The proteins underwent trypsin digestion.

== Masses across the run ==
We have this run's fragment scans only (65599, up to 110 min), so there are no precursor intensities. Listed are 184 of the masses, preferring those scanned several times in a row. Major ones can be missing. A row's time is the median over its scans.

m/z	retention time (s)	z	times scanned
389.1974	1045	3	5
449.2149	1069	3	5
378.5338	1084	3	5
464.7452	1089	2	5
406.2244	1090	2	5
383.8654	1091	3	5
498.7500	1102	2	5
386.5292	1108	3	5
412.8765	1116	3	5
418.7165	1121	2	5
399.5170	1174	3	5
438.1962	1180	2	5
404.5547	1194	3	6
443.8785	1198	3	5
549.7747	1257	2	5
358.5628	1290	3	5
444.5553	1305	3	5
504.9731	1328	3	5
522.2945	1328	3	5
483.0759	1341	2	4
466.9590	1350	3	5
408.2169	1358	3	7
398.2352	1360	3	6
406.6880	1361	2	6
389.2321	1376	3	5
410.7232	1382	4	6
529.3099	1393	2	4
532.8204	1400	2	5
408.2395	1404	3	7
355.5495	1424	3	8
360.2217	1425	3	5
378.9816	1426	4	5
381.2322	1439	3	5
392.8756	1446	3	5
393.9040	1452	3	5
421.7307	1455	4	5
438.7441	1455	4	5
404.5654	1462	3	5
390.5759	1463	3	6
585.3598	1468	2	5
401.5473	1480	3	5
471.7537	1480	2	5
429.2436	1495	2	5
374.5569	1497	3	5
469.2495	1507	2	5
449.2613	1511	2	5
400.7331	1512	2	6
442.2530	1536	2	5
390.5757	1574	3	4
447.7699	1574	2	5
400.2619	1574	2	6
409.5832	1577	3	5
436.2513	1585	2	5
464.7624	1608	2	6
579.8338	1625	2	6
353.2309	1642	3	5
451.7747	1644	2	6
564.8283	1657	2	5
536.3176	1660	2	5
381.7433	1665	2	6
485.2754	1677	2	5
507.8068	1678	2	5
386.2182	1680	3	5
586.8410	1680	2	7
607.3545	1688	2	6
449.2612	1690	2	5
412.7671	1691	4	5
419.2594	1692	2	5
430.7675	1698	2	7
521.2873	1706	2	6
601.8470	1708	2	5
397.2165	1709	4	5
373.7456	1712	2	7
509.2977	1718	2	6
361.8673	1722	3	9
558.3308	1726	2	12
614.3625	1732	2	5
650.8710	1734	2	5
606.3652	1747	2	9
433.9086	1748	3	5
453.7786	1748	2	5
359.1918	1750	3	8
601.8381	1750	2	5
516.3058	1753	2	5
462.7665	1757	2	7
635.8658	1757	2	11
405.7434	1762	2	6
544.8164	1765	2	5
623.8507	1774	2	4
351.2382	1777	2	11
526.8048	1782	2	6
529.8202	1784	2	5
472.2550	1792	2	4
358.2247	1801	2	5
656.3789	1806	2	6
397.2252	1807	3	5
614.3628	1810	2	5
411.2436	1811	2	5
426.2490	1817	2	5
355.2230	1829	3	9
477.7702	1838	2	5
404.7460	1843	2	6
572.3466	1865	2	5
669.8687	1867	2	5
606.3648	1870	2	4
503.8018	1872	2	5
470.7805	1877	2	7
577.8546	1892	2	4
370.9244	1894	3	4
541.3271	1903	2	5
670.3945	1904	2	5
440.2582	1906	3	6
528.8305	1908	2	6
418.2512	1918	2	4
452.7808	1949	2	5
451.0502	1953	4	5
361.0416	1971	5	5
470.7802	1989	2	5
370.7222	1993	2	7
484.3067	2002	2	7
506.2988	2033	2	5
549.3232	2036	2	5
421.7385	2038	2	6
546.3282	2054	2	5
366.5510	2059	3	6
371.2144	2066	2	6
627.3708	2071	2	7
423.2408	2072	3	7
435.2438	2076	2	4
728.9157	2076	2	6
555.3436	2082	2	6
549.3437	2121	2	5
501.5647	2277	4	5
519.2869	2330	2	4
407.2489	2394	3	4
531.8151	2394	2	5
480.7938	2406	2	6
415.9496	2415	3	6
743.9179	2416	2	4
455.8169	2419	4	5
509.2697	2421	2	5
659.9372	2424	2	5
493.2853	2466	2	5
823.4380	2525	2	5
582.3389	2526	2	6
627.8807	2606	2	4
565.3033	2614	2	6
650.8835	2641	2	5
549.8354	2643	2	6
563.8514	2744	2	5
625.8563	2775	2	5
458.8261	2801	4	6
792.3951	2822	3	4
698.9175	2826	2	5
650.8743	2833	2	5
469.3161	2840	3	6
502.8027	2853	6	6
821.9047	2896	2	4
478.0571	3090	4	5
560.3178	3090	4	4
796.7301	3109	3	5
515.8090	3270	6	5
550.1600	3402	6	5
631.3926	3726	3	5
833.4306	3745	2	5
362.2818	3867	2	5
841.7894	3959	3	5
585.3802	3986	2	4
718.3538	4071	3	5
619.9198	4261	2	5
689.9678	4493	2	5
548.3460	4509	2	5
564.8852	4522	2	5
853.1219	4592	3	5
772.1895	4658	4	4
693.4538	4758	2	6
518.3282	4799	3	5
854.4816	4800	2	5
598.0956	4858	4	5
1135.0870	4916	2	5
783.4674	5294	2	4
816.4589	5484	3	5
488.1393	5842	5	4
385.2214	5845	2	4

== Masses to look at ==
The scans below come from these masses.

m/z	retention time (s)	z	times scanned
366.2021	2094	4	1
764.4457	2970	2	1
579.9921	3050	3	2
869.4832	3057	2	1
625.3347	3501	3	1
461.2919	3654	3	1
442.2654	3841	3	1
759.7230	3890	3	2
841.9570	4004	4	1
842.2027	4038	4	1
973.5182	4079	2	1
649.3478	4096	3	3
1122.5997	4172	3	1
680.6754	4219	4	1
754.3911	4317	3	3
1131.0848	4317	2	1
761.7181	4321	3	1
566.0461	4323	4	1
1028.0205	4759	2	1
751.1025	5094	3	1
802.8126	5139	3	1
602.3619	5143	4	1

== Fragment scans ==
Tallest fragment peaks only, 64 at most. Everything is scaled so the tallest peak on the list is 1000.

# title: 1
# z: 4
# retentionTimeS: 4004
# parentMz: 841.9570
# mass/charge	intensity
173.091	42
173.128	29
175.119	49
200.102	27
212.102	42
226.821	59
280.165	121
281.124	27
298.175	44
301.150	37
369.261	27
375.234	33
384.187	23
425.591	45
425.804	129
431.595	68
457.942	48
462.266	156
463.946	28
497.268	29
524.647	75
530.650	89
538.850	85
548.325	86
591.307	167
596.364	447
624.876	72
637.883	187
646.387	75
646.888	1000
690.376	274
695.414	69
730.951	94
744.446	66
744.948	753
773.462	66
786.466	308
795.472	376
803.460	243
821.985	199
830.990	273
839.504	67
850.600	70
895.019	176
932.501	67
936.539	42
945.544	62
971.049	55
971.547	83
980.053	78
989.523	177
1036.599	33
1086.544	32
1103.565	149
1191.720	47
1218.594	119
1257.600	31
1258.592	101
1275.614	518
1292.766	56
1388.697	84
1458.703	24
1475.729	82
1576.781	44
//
Call: (+304.21)-K(+304.21)LPEDTPVTAQTSIGDNGEIVESTVR, probability 99%
Peaks accounted for: 175.119 = y1 +R, 375.234 = y3 +TV, 462.266 = y4 +S, 591.307 = y5 +E, 690.376 = y6 +V, 803.460 = y7 +I, 932.501 = y8 +E, 989.523 = y9 +G, 1103.565 = y10 +N, 1218.594 = y11 +D, 1275.614 = y12 +G, 1388.697 = y13 +I, 1475.729 = y14 +S, 1576.781 = y15 +T, 369.261 = b1++ +(+304.21)-K(+304.21), 850.600 = b2 +L, 425.804 = b2++, 538.850 = b4++ +PE, 1191.720 = b5 +D, 596.364 = b5++, 1292.766 = b6 +T, 646.888 = b6++, 695.414 = b7++ +P, 744.948 = b8++ +V, 795.472 = b9++ +T, 830.990 = b10++ +A, 895.019 = b11++ +Q, 945.544 = b12++ +T, 1086.544 = y10-NH3, 1257.600 = y12-H2O, 1258.592 = y12-NH3, 1458.703 = y14-NH3, 637.883 = b6-H2O++, 786.466 = b9-H2O++, 821.985 = b10-H2O++, 936.539 = b12-H2O++, 980.053 = b13-H2O++, 1036.599 = b14-H2O++, 173.091 = int(TA), 200.102 = int(AQ), 280.165 = int(TPV-H2O), 298.175 = int(TPV), 301.150 = int(TAQ), 497.268 = int(PVTAQ)

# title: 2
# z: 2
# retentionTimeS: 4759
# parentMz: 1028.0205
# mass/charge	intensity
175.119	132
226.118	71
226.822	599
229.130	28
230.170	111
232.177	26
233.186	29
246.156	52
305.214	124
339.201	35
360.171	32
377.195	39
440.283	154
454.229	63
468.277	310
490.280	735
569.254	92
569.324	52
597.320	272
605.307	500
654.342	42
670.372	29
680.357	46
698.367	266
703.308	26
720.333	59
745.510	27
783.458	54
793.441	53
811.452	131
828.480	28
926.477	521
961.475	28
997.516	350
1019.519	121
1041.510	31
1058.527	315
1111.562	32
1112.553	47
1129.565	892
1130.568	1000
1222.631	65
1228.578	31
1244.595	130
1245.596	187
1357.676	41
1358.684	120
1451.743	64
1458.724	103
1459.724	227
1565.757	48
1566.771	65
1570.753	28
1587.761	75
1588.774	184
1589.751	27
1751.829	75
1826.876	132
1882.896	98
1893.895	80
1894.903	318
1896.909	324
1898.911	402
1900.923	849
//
Call: (+304.21)-YETIDAPQIDDLMAR, probability 99%
Peaks accounted for: 175.119 = y1 +R, 246.156 = y2 +A, 377.195 = y3 +M, 490.280 = y4 +L, 605.307 = y5 +D, 720.333 = y6 +D, 961.475 = y8 +QI, 1058.527 = y9 +P, 1129.565 = y10 +A, 1244.595 = y11 +D, 1357.676 = y12 +I, 1458.724 = y13 +T, 1587.761 = y14 +E, 468.277 = b1 +(+304.21)-Y, 597.320 = b2 +E, 698.367 = b3 +T, 811.452 = b4 +I, 926.477 = b5 +D, 997.516 = b6 +A, 1222.631 = b8 +PQ, 1565.757 = b11 +IDD, 229.130 = y2-NH3, 360.171 = y3-NH3, 703.308 = y6-NH3, 1041.510 = y9-NH3, 1111.562 = y10-H2O, 1570.753 = y14-NH3, 680.357 = b3-H2O, 793.441 = b4-H2O, 440.283 = a1, 569.324 = a2, 670.372 = a3, 783.458 = a4, 226.118 = int(PQ), 339.201 = int(PQI), 454.229 = int(PQID), 569.254 = int(PQIDD), 305.214 = intact tag, 1130.568 = y10 isotope, 1245.596 = y11 isotope, 1566.771 = b11 isotope

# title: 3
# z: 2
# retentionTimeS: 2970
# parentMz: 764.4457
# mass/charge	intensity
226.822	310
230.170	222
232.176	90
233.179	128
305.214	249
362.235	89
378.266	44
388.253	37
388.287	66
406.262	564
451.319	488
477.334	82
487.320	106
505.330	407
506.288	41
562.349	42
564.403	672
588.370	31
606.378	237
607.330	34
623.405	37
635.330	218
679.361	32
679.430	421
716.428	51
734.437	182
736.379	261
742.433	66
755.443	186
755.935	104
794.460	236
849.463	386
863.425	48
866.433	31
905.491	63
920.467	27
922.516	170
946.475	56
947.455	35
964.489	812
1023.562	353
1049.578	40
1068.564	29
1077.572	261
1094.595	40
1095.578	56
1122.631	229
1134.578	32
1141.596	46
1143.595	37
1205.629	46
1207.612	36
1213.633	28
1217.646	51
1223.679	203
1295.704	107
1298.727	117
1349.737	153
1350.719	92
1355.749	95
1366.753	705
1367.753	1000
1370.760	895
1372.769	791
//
Call: (+304.21)-TLSENDLK(+304.21), probability 70%
Peaks accounted for: 451.319 = y1 +K(+304.21), 564.403 = y2 +L, 679.430 = y3 +D, 922.516 = y5 +EN, 1122.631 = y7 +LS, 406.262 = b1 +(+304.21)-T, 606.378 = b3 +LS, 849.463 = b5 +EN, 964.489 = b6 +D, 1077.572 = b7 +L, 905.491 = y5-NH3, 588.370 = b3-H2O, 946.475 = b6-H2O, 947.455 = b6-NH3, 378.266 = a1, 1049.578 = a7, 755.443 = precursor-H2O++, 755.935 = precursor-NH3++, 305.214 = intact tag

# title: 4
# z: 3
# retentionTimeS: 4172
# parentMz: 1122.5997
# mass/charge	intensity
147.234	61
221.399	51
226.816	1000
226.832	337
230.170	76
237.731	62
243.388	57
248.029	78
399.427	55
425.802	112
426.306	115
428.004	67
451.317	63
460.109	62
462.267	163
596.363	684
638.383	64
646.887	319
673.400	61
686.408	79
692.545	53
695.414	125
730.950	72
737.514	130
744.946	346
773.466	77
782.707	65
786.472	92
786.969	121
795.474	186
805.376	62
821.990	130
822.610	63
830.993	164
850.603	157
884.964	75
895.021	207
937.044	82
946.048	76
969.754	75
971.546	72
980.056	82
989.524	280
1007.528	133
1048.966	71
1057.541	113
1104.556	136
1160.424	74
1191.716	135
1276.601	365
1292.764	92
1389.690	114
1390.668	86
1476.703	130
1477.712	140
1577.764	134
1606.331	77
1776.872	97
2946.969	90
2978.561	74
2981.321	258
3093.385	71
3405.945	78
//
Relative to scan 1, this peptide measures about 0.98 Da heavier. The peaks in common include scan 1's b6++, b7++, b8++, b9++, b10++, b11++, y4 and y9. Moved by the same mass: scan 1's y10 to 1104.556, y12 to 1276.601, y13 to 1389.690, y14 to 1476.703, y15 to 1577.764.
Call: (+304.21)-K(+304.21)LPEDTPVTAQTSIGDN(+0.98)GEIVESTVR, probability 99%
Peaks accounted for: 462.267 = y4, 989.524 = y9, 1104.556 = y10 +N(+0.98), 1276.601 = y12 +GD, 1389.690 = y13 +I, 1476.703 = y14 +S, 1577.764 = y15 +T, 1776.872 = y17 +AQ, 737.514 = b1 +(+304.21)-K(+304.21), 850.603 = b2 +L, 425.802 = b2++, 1191.716 = b5 +PED, 596.363 = b5++, 1292.764 = b6 +T, 646.887 = b6++, 695.414 = b7++ +P, 744.946 = b8++ +V, 795.474 = b9++ +T, 830.993 = b10++ +A, 895.021 = b11++ +Q, 638.383 = b6-NH3++, 686.408 = b7-H2O++, 786.472 = b9-H2O++, 786.969 = b9-NH3++, 821.990 = b10-H2O++, 937.044 = b12-NH3++, 980.056 = b13-H2O++, 822.610 = a2, 426.306 = b2++ isotope, 1477.712 = y14 isotope

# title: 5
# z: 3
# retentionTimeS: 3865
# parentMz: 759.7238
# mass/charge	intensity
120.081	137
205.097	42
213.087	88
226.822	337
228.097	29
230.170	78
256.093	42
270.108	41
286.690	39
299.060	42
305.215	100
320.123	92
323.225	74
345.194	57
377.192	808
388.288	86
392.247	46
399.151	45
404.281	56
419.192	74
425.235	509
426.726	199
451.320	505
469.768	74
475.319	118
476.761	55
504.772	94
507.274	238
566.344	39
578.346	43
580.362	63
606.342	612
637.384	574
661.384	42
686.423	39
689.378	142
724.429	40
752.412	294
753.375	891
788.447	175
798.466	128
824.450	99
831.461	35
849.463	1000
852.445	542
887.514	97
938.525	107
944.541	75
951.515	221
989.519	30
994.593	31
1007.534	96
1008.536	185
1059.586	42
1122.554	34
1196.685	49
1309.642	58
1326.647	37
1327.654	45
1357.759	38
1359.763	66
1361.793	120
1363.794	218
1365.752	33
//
Call: (+304.21)-SDVM(+15.99)VVGFDGTPDGEK(+304.21), probability 99%
Peaks accounted for: 451.320 = y1 +K(+304.21), 580.362 = y2 +E, 637.384 = y3 +G, 752.412 = y4 +D, 849.463 = y5 +P, 425.235 = y5++, 1007.534 = y7 +GT, 1122.554 = y8 +D, 1326.647 = y10 +GF, 392.247 = b1 +(+304.21)-S, 507.274 = b2 +D, 606.342 = b3 +V, 753.375 = b4 +M(+15.99), 852.445 = b5 +V, 951.515 = b6 +V, 1008.536 = b7 +G, 1327.654 = b10 +FDG, 831.461 = y5-H2O, 989.519 = y7-H2O, 689.378 = b4-CH4SO, 788.447 = b5-CH4SO, 887.514 = b6-CH4SO, 944.541 = b7-CH4SO, 1309.642 = b10-H2O, 578.346 = a3, 824.450 = a5, 205.097 = int(GF), 213.087 = int(PD), 270.108 = int(PDG), 320.123 = int(GFD), 399.151 = int(PDGE), 419.192 = int(VGFD), 120.081 = F immonium, 305.215 = intact tag

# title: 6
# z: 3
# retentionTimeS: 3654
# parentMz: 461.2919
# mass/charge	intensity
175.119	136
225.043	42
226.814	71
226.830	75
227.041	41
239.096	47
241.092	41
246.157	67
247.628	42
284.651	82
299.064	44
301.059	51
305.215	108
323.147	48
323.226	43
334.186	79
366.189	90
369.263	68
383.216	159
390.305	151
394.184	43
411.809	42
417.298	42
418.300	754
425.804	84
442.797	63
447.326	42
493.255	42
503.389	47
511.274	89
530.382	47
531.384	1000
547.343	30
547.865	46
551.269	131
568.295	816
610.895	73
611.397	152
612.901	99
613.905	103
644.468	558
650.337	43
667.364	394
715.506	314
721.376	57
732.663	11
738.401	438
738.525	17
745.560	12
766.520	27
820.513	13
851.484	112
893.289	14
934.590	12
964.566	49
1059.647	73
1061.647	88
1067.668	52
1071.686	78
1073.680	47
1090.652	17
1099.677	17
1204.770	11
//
Call: (+304.21)-IILAVGQHAR, probability 99%
Peaks accounted for: 175.119 = y1 +R, 246.157 = y2 +A, 383.216 = y3 +H, 511.274 = y4 +Q, 568.295 = y5 +G, 284.651 = y5++, 667.364 = y6 +V, 334.186 = y6++, 738.401 = y7 +A, 851.484 = y8 +L, 964.566 = y9 +I, 418.300 = b1 +(+304.21)-I, 531.384 = b2 +I, 644.468 = b3 +L, 715.506 = b4 +A, 366.189 = y3-NH3, 247.628 = y4-NH3++, 551.269 = y5-NH3, 650.337 = y6-NH3, 721.376 = y7-NH3, 390.305 = a1, 503.389 = a2, 323.147 = int(GQH), 394.184 = int(GQHA), 305.215 = intact tag

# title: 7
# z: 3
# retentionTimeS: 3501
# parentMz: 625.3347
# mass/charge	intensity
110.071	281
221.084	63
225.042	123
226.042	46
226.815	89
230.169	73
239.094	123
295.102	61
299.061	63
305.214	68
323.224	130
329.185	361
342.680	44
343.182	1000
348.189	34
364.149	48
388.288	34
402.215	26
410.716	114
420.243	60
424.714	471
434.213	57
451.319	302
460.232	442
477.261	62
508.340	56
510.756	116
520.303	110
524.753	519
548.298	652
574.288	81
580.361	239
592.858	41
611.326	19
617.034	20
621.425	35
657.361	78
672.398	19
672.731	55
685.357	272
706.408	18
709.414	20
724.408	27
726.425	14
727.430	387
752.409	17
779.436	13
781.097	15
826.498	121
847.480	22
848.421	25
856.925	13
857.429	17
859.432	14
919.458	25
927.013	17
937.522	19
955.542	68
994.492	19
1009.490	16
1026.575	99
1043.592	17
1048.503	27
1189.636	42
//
Call: (+304.21)-DGAHYAEVFEK(+304.21), probability 99%
Peaks accounted for: 451.319 = y1 +K(+304.21), 580.361 = y2 +E, 727.430 = y3 +F, 826.498 = y4 +V, 955.542 = y5 +E, 1026.575 = y6 +A, 1189.636 = y7 +Y, 420.243 = b1 +(+304.21)-D, 477.261 = b2 +G, 548.298 = b3 +A, 685.357 = b4 +H, 343.182 = b4++, 848.421 = b5 +Y, 424.714 = b5++, 919.458 = b6 +A, 460.232 = b6++, 1048.503 = b7 +E, 524.753 = b7++, 574.288 = b8++ +V, 709.414 = y3-H2O, 937.522 = y5-H2O, 520.303 = a3, 657.361 = a4, 364.149 = int(YAE), 110.071 = H immonium, 305.214 = intact tag

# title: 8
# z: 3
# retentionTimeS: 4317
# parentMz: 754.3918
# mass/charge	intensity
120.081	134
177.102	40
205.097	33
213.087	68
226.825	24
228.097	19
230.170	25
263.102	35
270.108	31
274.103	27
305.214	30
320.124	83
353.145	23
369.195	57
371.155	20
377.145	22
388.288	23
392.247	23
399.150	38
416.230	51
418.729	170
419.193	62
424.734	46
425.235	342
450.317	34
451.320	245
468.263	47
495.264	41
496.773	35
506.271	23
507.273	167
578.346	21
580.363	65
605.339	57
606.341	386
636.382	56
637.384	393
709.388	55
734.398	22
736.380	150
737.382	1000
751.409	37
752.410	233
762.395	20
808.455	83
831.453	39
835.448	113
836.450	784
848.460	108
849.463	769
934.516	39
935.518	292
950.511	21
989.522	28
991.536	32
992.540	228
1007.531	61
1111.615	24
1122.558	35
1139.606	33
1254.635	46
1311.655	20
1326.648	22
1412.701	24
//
Against scan 5, the neutral mass is about 16.00 Da lighter. The peaks in common include that scan's y2, y3, y4, y5, y5++, y7, y8 and y10. Moved by the same mass: scan 5's b4 to 737.382, b5 to 836.450, b6 to 935.518, b7 to 992.540, b10 to 1311.655.
Call: (+304.21)-SDVMVVGFDGTPDGEK(+304.21), probability 99%
Peaks accounted for: 451.320 = y1 +K(+304.21), 580.363 = y2 +E, 637.384 = y3 +G, 752.410 = y4 +D, 849.463 = y5 +P, 425.235 = y5++, 950.511 = y6 +T, 1007.531 = y7 +G, 1122.558 = y8 +D, 1326.648 = y10 +GF, 392.247 = b1 +(+304.21)-S, 507.273 = b2 +D, 606.341 = b3 +V, 737.382 = b4 +M, 836.450 = b5 +V, 935.518 = b6 +V, 992.540 = b7 +G, 1139.606 = b8 +F, 1254.635 = b9 +D, 1311.655 = b10 +G, 1412.701 = b11 +T, 734.398 = y4-H2O, 831.453 = y5-H2O, 416.230 = y5-H2O++, 989.522 = y7-H2O, 495.264 = y7-H2O++, 578.346 = a3, 709.388 = a4, 808.455 = a5, 1111.615 = a8, 177.102 = int(GF-CO), 205.097 = int(GF), 213.087 = int(PD), 263.102 = int(FD), 270.108 = int(PDG), 274.103 = int(DGT), 320.124 = int(GFD), 371.155 = int(DGTP), 377.145 = int(GFDG), 399.150 = int(PDGE), 419.193 = int(VGFD), 120.081 = F immonium, 305.214 = intact tag

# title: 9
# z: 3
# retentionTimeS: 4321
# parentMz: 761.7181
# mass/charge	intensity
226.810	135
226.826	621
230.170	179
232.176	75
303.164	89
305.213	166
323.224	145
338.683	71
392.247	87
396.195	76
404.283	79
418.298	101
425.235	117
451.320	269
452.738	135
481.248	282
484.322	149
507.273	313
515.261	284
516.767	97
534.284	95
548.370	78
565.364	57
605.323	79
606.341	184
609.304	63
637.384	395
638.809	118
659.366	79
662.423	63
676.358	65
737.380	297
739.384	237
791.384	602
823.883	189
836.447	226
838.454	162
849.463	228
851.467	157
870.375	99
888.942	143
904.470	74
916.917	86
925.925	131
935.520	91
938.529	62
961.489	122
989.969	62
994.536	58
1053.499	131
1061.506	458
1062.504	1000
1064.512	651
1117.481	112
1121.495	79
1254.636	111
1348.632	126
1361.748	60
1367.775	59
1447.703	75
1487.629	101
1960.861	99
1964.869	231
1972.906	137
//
Call: not identified

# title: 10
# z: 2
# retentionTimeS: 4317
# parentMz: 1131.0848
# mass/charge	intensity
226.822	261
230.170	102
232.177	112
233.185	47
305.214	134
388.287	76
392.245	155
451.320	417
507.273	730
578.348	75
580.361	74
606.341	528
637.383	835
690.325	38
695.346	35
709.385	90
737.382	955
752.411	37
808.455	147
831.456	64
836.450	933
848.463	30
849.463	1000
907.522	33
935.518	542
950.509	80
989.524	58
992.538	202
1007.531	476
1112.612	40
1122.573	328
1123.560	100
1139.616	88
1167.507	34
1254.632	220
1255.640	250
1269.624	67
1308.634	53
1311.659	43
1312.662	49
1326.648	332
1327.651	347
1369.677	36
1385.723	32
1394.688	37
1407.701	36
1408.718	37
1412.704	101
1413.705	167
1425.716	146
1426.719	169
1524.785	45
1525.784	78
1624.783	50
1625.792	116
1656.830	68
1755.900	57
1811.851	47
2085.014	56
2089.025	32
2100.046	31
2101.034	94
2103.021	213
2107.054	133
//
The same neutral mass as scan 8, in a different charge state and at about the same time. Shared peaks include that scan's y1, y2, y3, y4, y5, y6, y7 and y10.
Call: (+304.21)-SDVMVVGFDGTPDGEK(+304.21), probability 99%
Peaks accounted for: 451.320 = y1 +K(+304.21), 580.361 = y2 +E, 637.383 = y3 +G, 752.411 = y4 +D, 849.463 = y5 +P, 950.509 = y6 +T, 1007.531 = y7 +G, 1269.624 = y9 +FD, 1326.648 = y10 +G, 1425.716 = y11 +V, 1524.785 = y12 +V, 392.245 = b1 +(+304.21)-S, 507.273 = b2 +D, 606.341 = b3 +V, 737.382 = b4 +M, 836.450 = b5 +V, 935.518 = b6 +V, 992.538 = b7 +G, 1139.616 = b8 +F, 1254.632 = b9 +D, 1311.659 = b10 +G, 1412.704 = b11 +T, 1624.783 = b13 +PD, 831.456 = y5-H2O, 989.524 = y7-H2O, 1308.634 = y10-H2O, 1407.701 = y11-H2O, 1394.688 = b11-H2O, 578.348 = a3, 709.385 = a4, 808.455 = a5, 907.522 = a6, 305.214 = intact tag, 1255.640 = b9 isotope, 1312.662 = b10 isotope, 1327.651 = y10 isotope, 1413.705 = b11 isotope, 1426.719 = y11 isotope, 1525.784 = y12 isotope

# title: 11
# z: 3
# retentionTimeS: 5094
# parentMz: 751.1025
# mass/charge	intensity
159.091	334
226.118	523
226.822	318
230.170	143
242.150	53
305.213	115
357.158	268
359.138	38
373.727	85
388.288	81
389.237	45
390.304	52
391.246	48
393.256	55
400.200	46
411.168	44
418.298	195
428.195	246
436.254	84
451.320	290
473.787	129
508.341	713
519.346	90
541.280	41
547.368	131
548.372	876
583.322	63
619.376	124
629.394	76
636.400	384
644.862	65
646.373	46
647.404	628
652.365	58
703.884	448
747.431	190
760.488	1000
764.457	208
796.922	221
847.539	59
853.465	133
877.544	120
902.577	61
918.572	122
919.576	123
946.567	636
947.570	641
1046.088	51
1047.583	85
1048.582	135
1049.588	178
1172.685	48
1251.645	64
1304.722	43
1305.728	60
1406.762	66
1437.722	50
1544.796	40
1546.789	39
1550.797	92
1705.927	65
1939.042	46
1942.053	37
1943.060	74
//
Call: (+304.21)-ITQIWPQMALQQGK(+304.21) isolated at M+1, probability 99%
Peaks accounted for: 451.320 = y1 +K(+304.21), 508.341 = y2 +G, 636.400 = y3 +Q, 764.457 = y4 +Q, 877.544 = y5 +L, 1304.722 = y9, 418.298 = b1 +(+304.21)-I, 519.346 = b2 +T, 647.404 = b3 +Q, 760.488 = b4 +I, 946.567 = b5 +W, 619.376 = y3-NH3, 747.431 = y4-NH3, 629.394 = b3-H2O, 390.304 = a1, 918.572 = a5, 226.118 = int(PQ), 242.150 = int(QI), 357.158 = int(PQM), 428.195 = int(PQMA), 541.280 = int(PQMAL), 159.091 = W immonium, 305.213 = intact tag, 919.576 = a5 isotope, 947.570 = b5 isotope, 1305.728 = y9 isotope

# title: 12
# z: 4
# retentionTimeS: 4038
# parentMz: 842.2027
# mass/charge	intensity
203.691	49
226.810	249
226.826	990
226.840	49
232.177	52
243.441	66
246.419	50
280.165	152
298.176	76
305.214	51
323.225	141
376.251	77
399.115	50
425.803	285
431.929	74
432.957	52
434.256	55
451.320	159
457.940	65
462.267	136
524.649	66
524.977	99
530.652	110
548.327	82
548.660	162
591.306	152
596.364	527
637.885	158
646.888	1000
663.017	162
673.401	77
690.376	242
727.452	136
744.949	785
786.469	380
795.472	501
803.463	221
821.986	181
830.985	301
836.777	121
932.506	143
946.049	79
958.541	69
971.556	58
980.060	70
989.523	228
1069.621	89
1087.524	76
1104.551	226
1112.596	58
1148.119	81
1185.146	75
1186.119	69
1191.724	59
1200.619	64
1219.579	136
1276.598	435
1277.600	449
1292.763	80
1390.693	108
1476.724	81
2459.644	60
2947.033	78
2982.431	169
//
The same neutral mass as scan 4, in a different charge state, but 2 min earlier. The peaks in common include that scan's b8++, b9++, b10++, y4, y9, y10, y12 and y14.
Call: (+304.21)-K(+304.21)LPEDTPVTAQTSIGDN(+0.98)GEIVESTVR, probability 99%
Peaks accounted for: 462.267 = y4, 591.306 = y5 +E, 690.376 = y6 +V, 803.463 = y7 +I, 932.506 = y8 +E, 989.523 = y9 +G, 1104.551 = y10 +N(+0.98), 1219.579 = y11 +D, 1276.598 = y12 +G, 1476.724 = y14 +SI, 425.803 = b2++ +(+304.21)-K(+304.21)L, 1191.724 = b5 +PED, 596.364 = b5++, 1292.763 = b6 +T, 646.888 = b6++, 744.949 = b8++ +PV, 795.472 = b9++ +T, 830.985 = b10++ +A, 1087.524 = y10-NH3, 637.885 = b6-H2O++, 786.469 = b9-H2O++, 821.986 = b10-H2O++, 980.060 = b13-H2O++, 280.165 = int(TPV-H2O), 298.176 = int(TPV), 305.214 = intact tag, 1277.600 = y12 isotope

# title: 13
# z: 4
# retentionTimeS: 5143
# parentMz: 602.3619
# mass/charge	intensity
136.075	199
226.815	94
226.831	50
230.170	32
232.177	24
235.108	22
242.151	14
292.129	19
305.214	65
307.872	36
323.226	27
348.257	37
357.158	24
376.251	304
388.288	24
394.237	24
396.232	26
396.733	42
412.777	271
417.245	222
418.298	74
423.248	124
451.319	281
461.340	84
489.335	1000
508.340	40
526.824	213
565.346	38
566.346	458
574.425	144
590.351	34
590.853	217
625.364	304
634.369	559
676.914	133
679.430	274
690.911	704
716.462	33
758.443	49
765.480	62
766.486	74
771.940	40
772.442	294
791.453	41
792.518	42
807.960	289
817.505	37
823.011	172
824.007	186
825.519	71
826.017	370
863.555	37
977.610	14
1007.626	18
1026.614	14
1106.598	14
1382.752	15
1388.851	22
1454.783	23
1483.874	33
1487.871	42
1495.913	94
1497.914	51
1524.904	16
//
Call: (+304.21)-SK(+304.21)PMQSLYALLDK(+304.21), probability 99%
Peaks accounted for: 451.319 = y1 +K(+304.21), 566.346 = y2 +D, 679.430 = y3 +L, 792.518 = y4 +L, 863.555 = y5 +A, 1026.614 = y6 +Y, 412.777 = b2++ +(+304.21)-SK(+304.21), 526.824 = b4++ +PM, 590.853 = b5++ +Q, 634.369 = b6++ +S, 690.911 = b7++ +L, 772.442 = b8++ +Y, 807.960 = b9++ +A, 625.364 = b6-H2O++, 235.108 = int(YA), 357.158 = int(PMQ), 136.075 = Y immonium, 305.214 = intact tag

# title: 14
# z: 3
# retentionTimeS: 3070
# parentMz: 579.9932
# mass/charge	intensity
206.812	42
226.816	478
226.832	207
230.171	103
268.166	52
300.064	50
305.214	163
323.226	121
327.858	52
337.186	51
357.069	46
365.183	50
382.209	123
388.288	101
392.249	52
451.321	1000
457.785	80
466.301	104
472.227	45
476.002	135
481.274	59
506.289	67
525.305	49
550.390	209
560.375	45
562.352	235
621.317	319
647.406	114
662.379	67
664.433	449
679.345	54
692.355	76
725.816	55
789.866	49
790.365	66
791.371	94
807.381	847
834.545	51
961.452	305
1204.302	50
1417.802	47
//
Call: (+304.21)-SNDADPGLNVK(+304.21), probability 99%
Peaks accounted for: 451.321 = y1 +K(+304.21), 550.390 = y2 +V, 664.433 = y3 +N, 834.545 = y5 +GL, 466.301 = y6++ +P, 392.249 = b1 +(+304.21)-S, 506.289 = b2 +N, 621.317 = b3 +D, 692.355 = b4 +A, 807.381 = b5 +D, 961.452 = b7 +PG, 647.406 = y3-NH3, 457.785 = y6-NH3++, 268.166 = int(PGL), 382.209 = int(PGLN), 481.274 = int(PGLNV), 305.214 = intact tag

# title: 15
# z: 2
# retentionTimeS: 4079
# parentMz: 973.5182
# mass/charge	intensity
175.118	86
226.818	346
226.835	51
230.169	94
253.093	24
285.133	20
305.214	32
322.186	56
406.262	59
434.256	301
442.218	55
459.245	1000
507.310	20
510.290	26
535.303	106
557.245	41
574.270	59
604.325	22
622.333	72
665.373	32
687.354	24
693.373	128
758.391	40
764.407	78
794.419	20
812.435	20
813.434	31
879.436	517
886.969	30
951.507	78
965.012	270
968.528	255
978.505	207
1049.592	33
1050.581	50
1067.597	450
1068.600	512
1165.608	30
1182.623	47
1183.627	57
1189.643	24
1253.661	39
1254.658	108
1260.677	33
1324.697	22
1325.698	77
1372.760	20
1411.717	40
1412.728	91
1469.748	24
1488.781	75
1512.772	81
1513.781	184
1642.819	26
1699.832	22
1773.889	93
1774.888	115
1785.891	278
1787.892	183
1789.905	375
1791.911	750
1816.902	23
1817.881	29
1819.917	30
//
Call: (+304.21)-ETSAADVPLAIDHFR, probability 99%
Peaks accounted for: 175.118 = y1 +R, 322.186 = y2 +F, 459.245 = y3 +H, 574.270 = y4 +D, 687.354 = y5 +I, 758.391 = y6 +A, 968.528 = y8 +PL, 1067.597 = y9 +V, 1182.623 = y10 +D, 1253.661 = y11 +A, 1324.697 = y12 +A, 1411.717 = y13 +S, 1512.772 = y14 +T, 434.256 = b1 +(+304.21)-E, 535.303 = b2 +T, 622.333 = b3 +S, 693.373 = b4 +A, 764.407 = b5 +A, 879.436 = b6 +D, 978.505 = b7 +V, 1372.760 = b11, 442.218 = y3-NH3, 557.245 = y4-NH3, 951.507 = y8-NH3, 1049.592 = y9-H2O, 604.325 = b3-H2O, 406.262 = a1, 507.310 = a2, 665.373 = a4, 253.093 = int(DH), 285.133 = int(HF), 510.290 = int(PLAID), 305.214 = intact tag, 1068.600 = y9 isotope, 1183.627 = y10 isotope

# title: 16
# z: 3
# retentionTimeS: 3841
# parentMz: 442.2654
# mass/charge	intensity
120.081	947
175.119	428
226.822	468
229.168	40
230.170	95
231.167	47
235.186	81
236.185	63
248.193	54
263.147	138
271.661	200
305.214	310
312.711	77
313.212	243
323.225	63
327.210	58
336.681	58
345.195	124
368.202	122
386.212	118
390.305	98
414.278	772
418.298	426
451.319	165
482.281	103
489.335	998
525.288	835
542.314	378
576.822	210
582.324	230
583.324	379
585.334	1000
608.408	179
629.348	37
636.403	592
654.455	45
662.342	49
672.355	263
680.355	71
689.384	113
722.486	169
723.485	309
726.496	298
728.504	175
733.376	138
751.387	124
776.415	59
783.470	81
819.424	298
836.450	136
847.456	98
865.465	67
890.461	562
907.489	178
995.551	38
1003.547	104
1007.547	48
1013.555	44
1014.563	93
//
Call: (+304.21)-LAFFPNRR, probability 98%
Peaks accounted for: 175.119 = y1 +R, 542.314 = y4 +PNR, 271.661 = y4++, 689.384 = y5 +F, 345.195 = y5++, 836.450 = y6 +F, 907.489 = y7 +A, 418.298 = b1 +(+304.21)-L, 489.335 = b2 +A, 636.403 = b3 +F, 783.470 = b4 +F, 525.288 = y4-NH3, 263.147 = y4-NH3++, 672.355 = y5-NH3, 336.681 = y5-NH3++, 819.424 = y6-NH3, 890.461 = y7-NH3, 390.305 = a1, 608.408 = a3, 368.202 = int(PNR), 120.081 = F immonium, 305.214 = intact tag

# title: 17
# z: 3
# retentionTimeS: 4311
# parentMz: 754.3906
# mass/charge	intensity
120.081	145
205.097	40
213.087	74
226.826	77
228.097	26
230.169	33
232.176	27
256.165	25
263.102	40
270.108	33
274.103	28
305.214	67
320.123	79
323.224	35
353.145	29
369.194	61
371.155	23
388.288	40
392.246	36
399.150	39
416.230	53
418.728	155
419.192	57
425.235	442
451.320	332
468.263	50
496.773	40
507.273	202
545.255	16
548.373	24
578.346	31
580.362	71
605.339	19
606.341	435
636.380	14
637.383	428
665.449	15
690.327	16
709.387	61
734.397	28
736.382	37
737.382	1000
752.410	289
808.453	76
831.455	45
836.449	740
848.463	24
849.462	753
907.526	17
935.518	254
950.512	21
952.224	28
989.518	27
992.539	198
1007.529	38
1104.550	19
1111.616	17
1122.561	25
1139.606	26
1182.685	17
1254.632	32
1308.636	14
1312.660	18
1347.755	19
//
Same precursor as scan 8 and at about the same time. Shared peaks include that scan's y2, y3, y4, y5, y5++, y6, y7 and y8.
Call: (+304.21)-SDVMVVGFDGTPDGEK(+304.21), probability 99%
Peaks accounted for: 451.320 = y1 +K(+304.21), 580.362 = y2 +E, 637.383 = y3 +G, 752.410 = y4 +D, 849.462 = y5 +P, 425.235 = y5++, 950.512 = y6 +T, 1007.529 = y7 +G, 1122.561 = y8 +D, 392.246 = b1 +(+304.21)-S, 507.273 = b2 +D, 606.341 = b3 +V, 737.382 = b4 +M, 836.449 = b5 +V, 935.518 = b6 +V, 992.539 = b7 +G, 1139.606 = b8 +F, 1254.632 = b9 +D, 734.397 = y4-H2O, 831.455 = y5-H2O, 416.230 = y5-H2O++, 989.518 = y7-H2O, 1104.550 = y8-H2O, 1308.636 = y10-H2O, 578.346 = a3, 709.387 = a4, 808.453 = a5, 907.526 = a6, 1111.616 = a8, 205.097 = int(GF), 213.087 = int(PD), 256.165 = int(VVG), 263.102 = int(FD), 270.108 = int(PDG), 274.103 = int(DGT), 320.123 = int(GFD), 371.155 = int(DGTP), 399.150 = int(PDGE), 419.192 = int(VGFD), 120.081 = F immonium, 305.214 = intact tag

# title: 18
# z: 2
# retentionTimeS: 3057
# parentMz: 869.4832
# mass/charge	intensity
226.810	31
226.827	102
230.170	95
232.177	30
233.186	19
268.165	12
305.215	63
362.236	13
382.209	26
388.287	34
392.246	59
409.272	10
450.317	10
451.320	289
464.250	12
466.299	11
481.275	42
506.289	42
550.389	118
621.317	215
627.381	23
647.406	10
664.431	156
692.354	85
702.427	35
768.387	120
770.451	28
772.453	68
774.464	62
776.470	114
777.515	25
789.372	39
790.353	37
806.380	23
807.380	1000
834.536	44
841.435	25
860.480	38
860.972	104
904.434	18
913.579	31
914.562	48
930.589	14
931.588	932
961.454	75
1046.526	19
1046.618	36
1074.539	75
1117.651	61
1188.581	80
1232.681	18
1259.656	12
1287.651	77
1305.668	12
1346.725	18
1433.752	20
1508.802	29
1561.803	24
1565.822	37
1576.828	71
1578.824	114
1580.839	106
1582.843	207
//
The same neutral mass as scan 14, at another charge and at about the same time. Shared peaks include that scan's b4, b5, b7, y1, y2, y3, y5 and y6++.
Call: (+304.21)-SNDADPGLNVK(+304.21), probability 99%
Peaks accounted for: 451.320 = y1 +K(+304.21), 550.389 = y2 +V, 664.431 = y3 +N, 777.515 = y4 +L, 834.536 = y5 +G, 931.588 = y6 +P, 466.299 = y6++, 1046.618 = y7 +D, 1117.651 = y8 +A, 1232.681 = y9 +D, 1346.725 = y10 +N, 392.246 = b1 +(+304.21)-S, 506.289 = b2 +N, 621.317 = b3 +D, 692.354 = b4 +A, 807.380 = b5 +D, 904.434 = b6 +P, 961.454 = b7 +G, 1074.539 = b8 +L, 1188.581 = b9 +N, 1287.651 = b10 +V, 647.406 = y3-NH3, 914.562 = y6-NH3, 789.372 = b5-H2O, 790.353 = b5-NH3, 1259.656 = a10, 860.480 = precursor-H2O++, 860.972 = precursor-NH3++, 268.165 = int(PGL), 382.209 = int(PGLN), 481.275 = int(PGLNV), 305.215 = intact tag

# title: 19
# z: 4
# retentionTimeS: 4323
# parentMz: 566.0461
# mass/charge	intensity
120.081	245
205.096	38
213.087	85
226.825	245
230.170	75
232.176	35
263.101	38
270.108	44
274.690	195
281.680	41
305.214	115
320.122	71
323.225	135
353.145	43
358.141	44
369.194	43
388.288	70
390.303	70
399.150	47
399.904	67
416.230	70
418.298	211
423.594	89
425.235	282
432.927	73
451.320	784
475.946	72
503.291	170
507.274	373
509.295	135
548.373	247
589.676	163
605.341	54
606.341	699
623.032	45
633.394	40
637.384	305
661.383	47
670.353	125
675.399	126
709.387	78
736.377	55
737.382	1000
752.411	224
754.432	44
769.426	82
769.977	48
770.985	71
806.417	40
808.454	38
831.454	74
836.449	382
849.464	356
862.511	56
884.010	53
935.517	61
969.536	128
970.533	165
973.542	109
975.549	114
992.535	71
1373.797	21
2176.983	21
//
The same neutral mass as scan 10, at another charge and at about the same time. Recurring here: that scan's b4, b5, b6, b7, y1, y3, y4 and y5.
Call: (+304.21)-SDVMVVGFDGTPDGEK(+304.21), probability 99%
Peaks accounted for: 451.320 = y1 +K(+304.21), 637.384 = y3 +GE, 752.411 = y4 +D, 849.464 = y5 +P, 425.235 = y5++, 507.274 = b2 +(+304.21)-SD, 606.341 = b3 +V, 737.382 = b4 +M, 836.449 = b5 +V, 935.517 = b6 +V, 992.535 = b7 +G, 281.680 = y2-H2O++, 831.454 = y5-H2O, 416.230 = y5-H2O++, 709.387 = a4, 808.454 = a5, 205.096 = int(GF), 213.087 = int(PD), 263.101 = int(FD), 270.108 = int(PDG), 320.122 = int(GFD), 399.150 = int(PDGE), 120.081 = F immonium, 305.214 = intact tag

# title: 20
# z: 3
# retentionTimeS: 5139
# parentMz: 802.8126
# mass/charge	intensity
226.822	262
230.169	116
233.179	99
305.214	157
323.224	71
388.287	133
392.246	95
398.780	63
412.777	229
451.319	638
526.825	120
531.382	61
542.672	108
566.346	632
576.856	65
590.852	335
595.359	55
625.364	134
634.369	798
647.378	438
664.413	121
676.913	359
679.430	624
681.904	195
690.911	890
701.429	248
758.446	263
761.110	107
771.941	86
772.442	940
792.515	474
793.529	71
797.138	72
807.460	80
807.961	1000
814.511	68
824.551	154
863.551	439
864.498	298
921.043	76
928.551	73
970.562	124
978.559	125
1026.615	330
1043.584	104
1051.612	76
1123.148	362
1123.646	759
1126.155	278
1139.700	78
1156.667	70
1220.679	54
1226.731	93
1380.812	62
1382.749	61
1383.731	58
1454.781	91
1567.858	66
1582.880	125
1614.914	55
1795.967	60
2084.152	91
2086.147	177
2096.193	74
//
Same neutral mass as scan 13, at another charge and at about the same time. Shared peaks include that scan's b8++, b9++, y1, y2, y3, y4, y5 and y6.
Call: (+304.21)-SK(+304.21)PMQSLYALLDK(+304.21), probability 99%
Peaks accounted for: 451.319 = y1 +K(+304.21), 566.346 = y2 +D, 679.430 = y3 +L, 792.515 = y4 +L, 863.551 = y5 +A, 1026.615 = y6 +Y, 1139.700 = y7 +L, 1226.731 = y8 +S, 1582.880 = y11 +PMQ, 392.246 = b1 +(+304.21)-S, 824.551 = b2 +K(+304.21), 412.777 = b2++, 526.825 = b4++ +PM, 590.852 = b5++ +Q, 634.369 = b6++ +S, 1380.812 = b7 +L, 690.911 = b7++, 772.442 = b8++ +Y, 1614.914 = b9 +A, 807.961 = b9++, 864.498 = b10++ +L, 921.043 = b11++ +L, 978.559 = b12++ +D, 625.364 = b6-H2O++, 681.904 = b7-H2O++, 797.138 = precursor-NH3+++, 305.214 = intact tag

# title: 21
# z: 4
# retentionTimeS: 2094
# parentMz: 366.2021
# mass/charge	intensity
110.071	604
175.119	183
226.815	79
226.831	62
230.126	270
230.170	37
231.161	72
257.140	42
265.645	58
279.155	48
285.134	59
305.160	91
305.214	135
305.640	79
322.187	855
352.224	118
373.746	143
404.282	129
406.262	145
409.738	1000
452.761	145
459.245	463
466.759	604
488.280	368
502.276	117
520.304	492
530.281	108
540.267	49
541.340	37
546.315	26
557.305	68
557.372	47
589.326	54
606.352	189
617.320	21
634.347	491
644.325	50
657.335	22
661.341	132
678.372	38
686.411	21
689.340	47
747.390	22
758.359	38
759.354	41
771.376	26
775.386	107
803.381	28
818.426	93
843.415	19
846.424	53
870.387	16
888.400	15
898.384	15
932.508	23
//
Call: (+304.21)-RIEDNAHFR, probability 99%
Peaks accounted for: 175.119 = y1 +R, 322.187 = y2 +F, 459.245 = y3 +H, 230.126 = y3++, 530.281 = y4 +A, 265.645 = y4++, 644.325 = y5 +N, 759.354 = y6 +D, 888.400 = y7 +E, 231.161 = b1++ +(+304.21)-R, 352.224 = b3++ +IE, 409.738 = b4++ +D, 932.508 = b5 +N, 466.759 = b5++, 502.276 = b6++ +A, 305.160 = y2-NH3, 870.387 = y7-H2O, 557.372 = b2-NH3, 686.411 = b3-NH3, 257.140 = int(HF-CO), 285.134 = int(HF), 110.071 = H immonium, 305.214 = intact tag

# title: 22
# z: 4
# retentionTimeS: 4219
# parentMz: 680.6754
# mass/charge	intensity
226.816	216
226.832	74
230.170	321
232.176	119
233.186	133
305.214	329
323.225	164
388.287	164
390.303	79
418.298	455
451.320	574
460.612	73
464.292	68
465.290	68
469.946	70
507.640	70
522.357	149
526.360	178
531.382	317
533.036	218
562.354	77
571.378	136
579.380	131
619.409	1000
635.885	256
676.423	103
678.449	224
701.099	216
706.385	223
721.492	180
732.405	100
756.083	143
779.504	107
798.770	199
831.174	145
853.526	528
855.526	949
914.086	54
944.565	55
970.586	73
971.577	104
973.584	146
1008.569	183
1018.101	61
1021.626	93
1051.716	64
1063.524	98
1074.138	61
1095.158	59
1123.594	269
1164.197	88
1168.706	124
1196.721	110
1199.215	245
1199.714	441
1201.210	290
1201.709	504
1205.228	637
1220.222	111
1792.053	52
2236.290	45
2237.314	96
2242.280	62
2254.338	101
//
Call: (+304.21)-LLFSQDDIK(+304.21)K(+304.21)PAK(+304.21), probability 99%
Peaks accounted for: 451.320 = y1 +K(+304.21), 522.357 = y2 +A, 619.409 = y3 +P, 1051.716 = y4 +K(+304.21), 526.360 = y4++, 533.036 = y6+++ +IK(+304.21), 571.378 = y7+++ +D, 914.086 = y8++ +D, 1021.626 = y10++ +SQ, 1095.158 = y11++ +F, 418.298 = b1 +(+304.21)-L, 531.382 = b2 +L, 678.449 = b3 +F, 1008.569 = b6 +SQD, 1123.594 = b7 +D, 701.099 = b10+++ +IK(+304.21)K(+304.21), 390.303 = a1, 676.423 = precursor-NH3++++, 305.214 = intact tag

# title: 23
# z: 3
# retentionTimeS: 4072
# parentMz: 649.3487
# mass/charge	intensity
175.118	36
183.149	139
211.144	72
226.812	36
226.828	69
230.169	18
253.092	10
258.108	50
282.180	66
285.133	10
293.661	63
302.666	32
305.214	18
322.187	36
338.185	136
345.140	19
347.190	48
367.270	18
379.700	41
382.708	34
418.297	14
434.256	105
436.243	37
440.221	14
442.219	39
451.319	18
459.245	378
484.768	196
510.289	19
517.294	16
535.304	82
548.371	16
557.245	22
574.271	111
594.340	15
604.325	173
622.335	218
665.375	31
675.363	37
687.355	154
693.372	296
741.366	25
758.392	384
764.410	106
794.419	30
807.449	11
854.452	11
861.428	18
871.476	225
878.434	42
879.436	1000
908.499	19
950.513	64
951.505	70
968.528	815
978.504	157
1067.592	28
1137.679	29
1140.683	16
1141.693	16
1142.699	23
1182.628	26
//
The same neutral mass as scan 15, in a different charge state and at about the same time. Recurring here: scan 15's y2, y3, y4, y5, y6, y8, y9 and y10.
Call: (+304.21)-ETSAADVPLAIDHFR, probability 99%
Peaks accounted for: 175.118 = y1 +R, 322.187 = y2 +F, 459.245 = y3 +H, 574.271 = y4 +D, 687.355 = y5 +I, 758.392 = y6 +A, 379.700 = y6++, 871.476 = y7 +L, 436.243 = y7++, 968.528 = y8 +P, 484.768 = y8++, 1067.592 = y9 +V, 1182.628 = y10 +D, 434.256 = b1 +(+304.21)-E, 535.304 = b2 +T, 622.335 = b3 +S, 693.372 = b4 +A, 764.410 = b5 +A, 879.436 = b6 +D, 978.504 = b7 +V, 442.219 = y3-NH3, 557.245 = y4-NH3, 741.366 = y6-NH3, 854.452 = y7-NH3, 950.513 = y8-H2O, 951.505 = y8-NH3, 517.294 = b2-H2O, 604.325 = b3-H2O, 675.363 = b4-H2O, 861.428 = b6-H2O, 594.340 = a3, 665.375 = a4, 183.149 = int(PL-CO), 211.144 = int(PL), 253.092 = int(DH), 258.108 = int(AAD), 282.180 = int(PLA), 285.133 = int(HF), 345.140 = int(SAAD), 510.289 = int(PLAID), 305.214 = intact tag

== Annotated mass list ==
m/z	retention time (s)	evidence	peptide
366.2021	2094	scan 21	(+304.21)-RIEDNAHFR
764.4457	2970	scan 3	(+304.21)-TLSENDLK(+304.21) (uncertain)
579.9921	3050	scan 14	(+304.21)-SNDADPGLNVK(+304.21)
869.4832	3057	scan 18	(+304.21)-SNDADPGLNVK(+304.21)
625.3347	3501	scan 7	(+304.21)-DGAHYAEVFEK(+304.21)
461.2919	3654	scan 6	(+304.21)-IILAVGQHAR
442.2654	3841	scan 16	(+304.21)-LAFFPNRR
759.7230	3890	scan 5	(+304.21)-SDVM(+15.99)VVGFDGTPDGEK(+304.21)
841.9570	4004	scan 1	(+304.21)-K(+304.21)LPEDTPVTAQTSIGDNGEIVESTVR
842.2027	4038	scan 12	(+304.21)-K(+304.21)LPEDTPVTAQTSIGDN(+0.98)GEIVESTVR
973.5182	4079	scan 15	(+304.21)-ETSAADVPLAIDHFR
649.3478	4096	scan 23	(+304.21)-ETSAADVPLAIDHFR
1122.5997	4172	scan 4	(+304.21)-K(+304.21)LPEDTPVTAQTSIGDN(+0.98)GEIVESTVR
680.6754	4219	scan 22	(+304.21)-LLFSQDDIK(+304.21)K(+304.21)PAK(+304.21)
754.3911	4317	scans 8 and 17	(+304.21)-SDVMVVGFDGTPDGEK(+304.21)
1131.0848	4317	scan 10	(+304.21)-SDVMVVGFDGTPDGEK(+304.21)
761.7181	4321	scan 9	unlabelled
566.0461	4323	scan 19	(+304.21)-SDVMVVGFDGTPDGEK(+304.21)
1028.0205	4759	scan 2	(+304.21)-YETIDAPQIDDLMAR
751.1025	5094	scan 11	(+304.21)-ITQIWPQMALQQGK(+304.21) isolated at M+1
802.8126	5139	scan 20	(+304.21)-SK(+304.21)PMQSLYALLDK(+304.21)
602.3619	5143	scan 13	(+304.21)-SK(+304.21)PMQSLYALLDK(+304.21)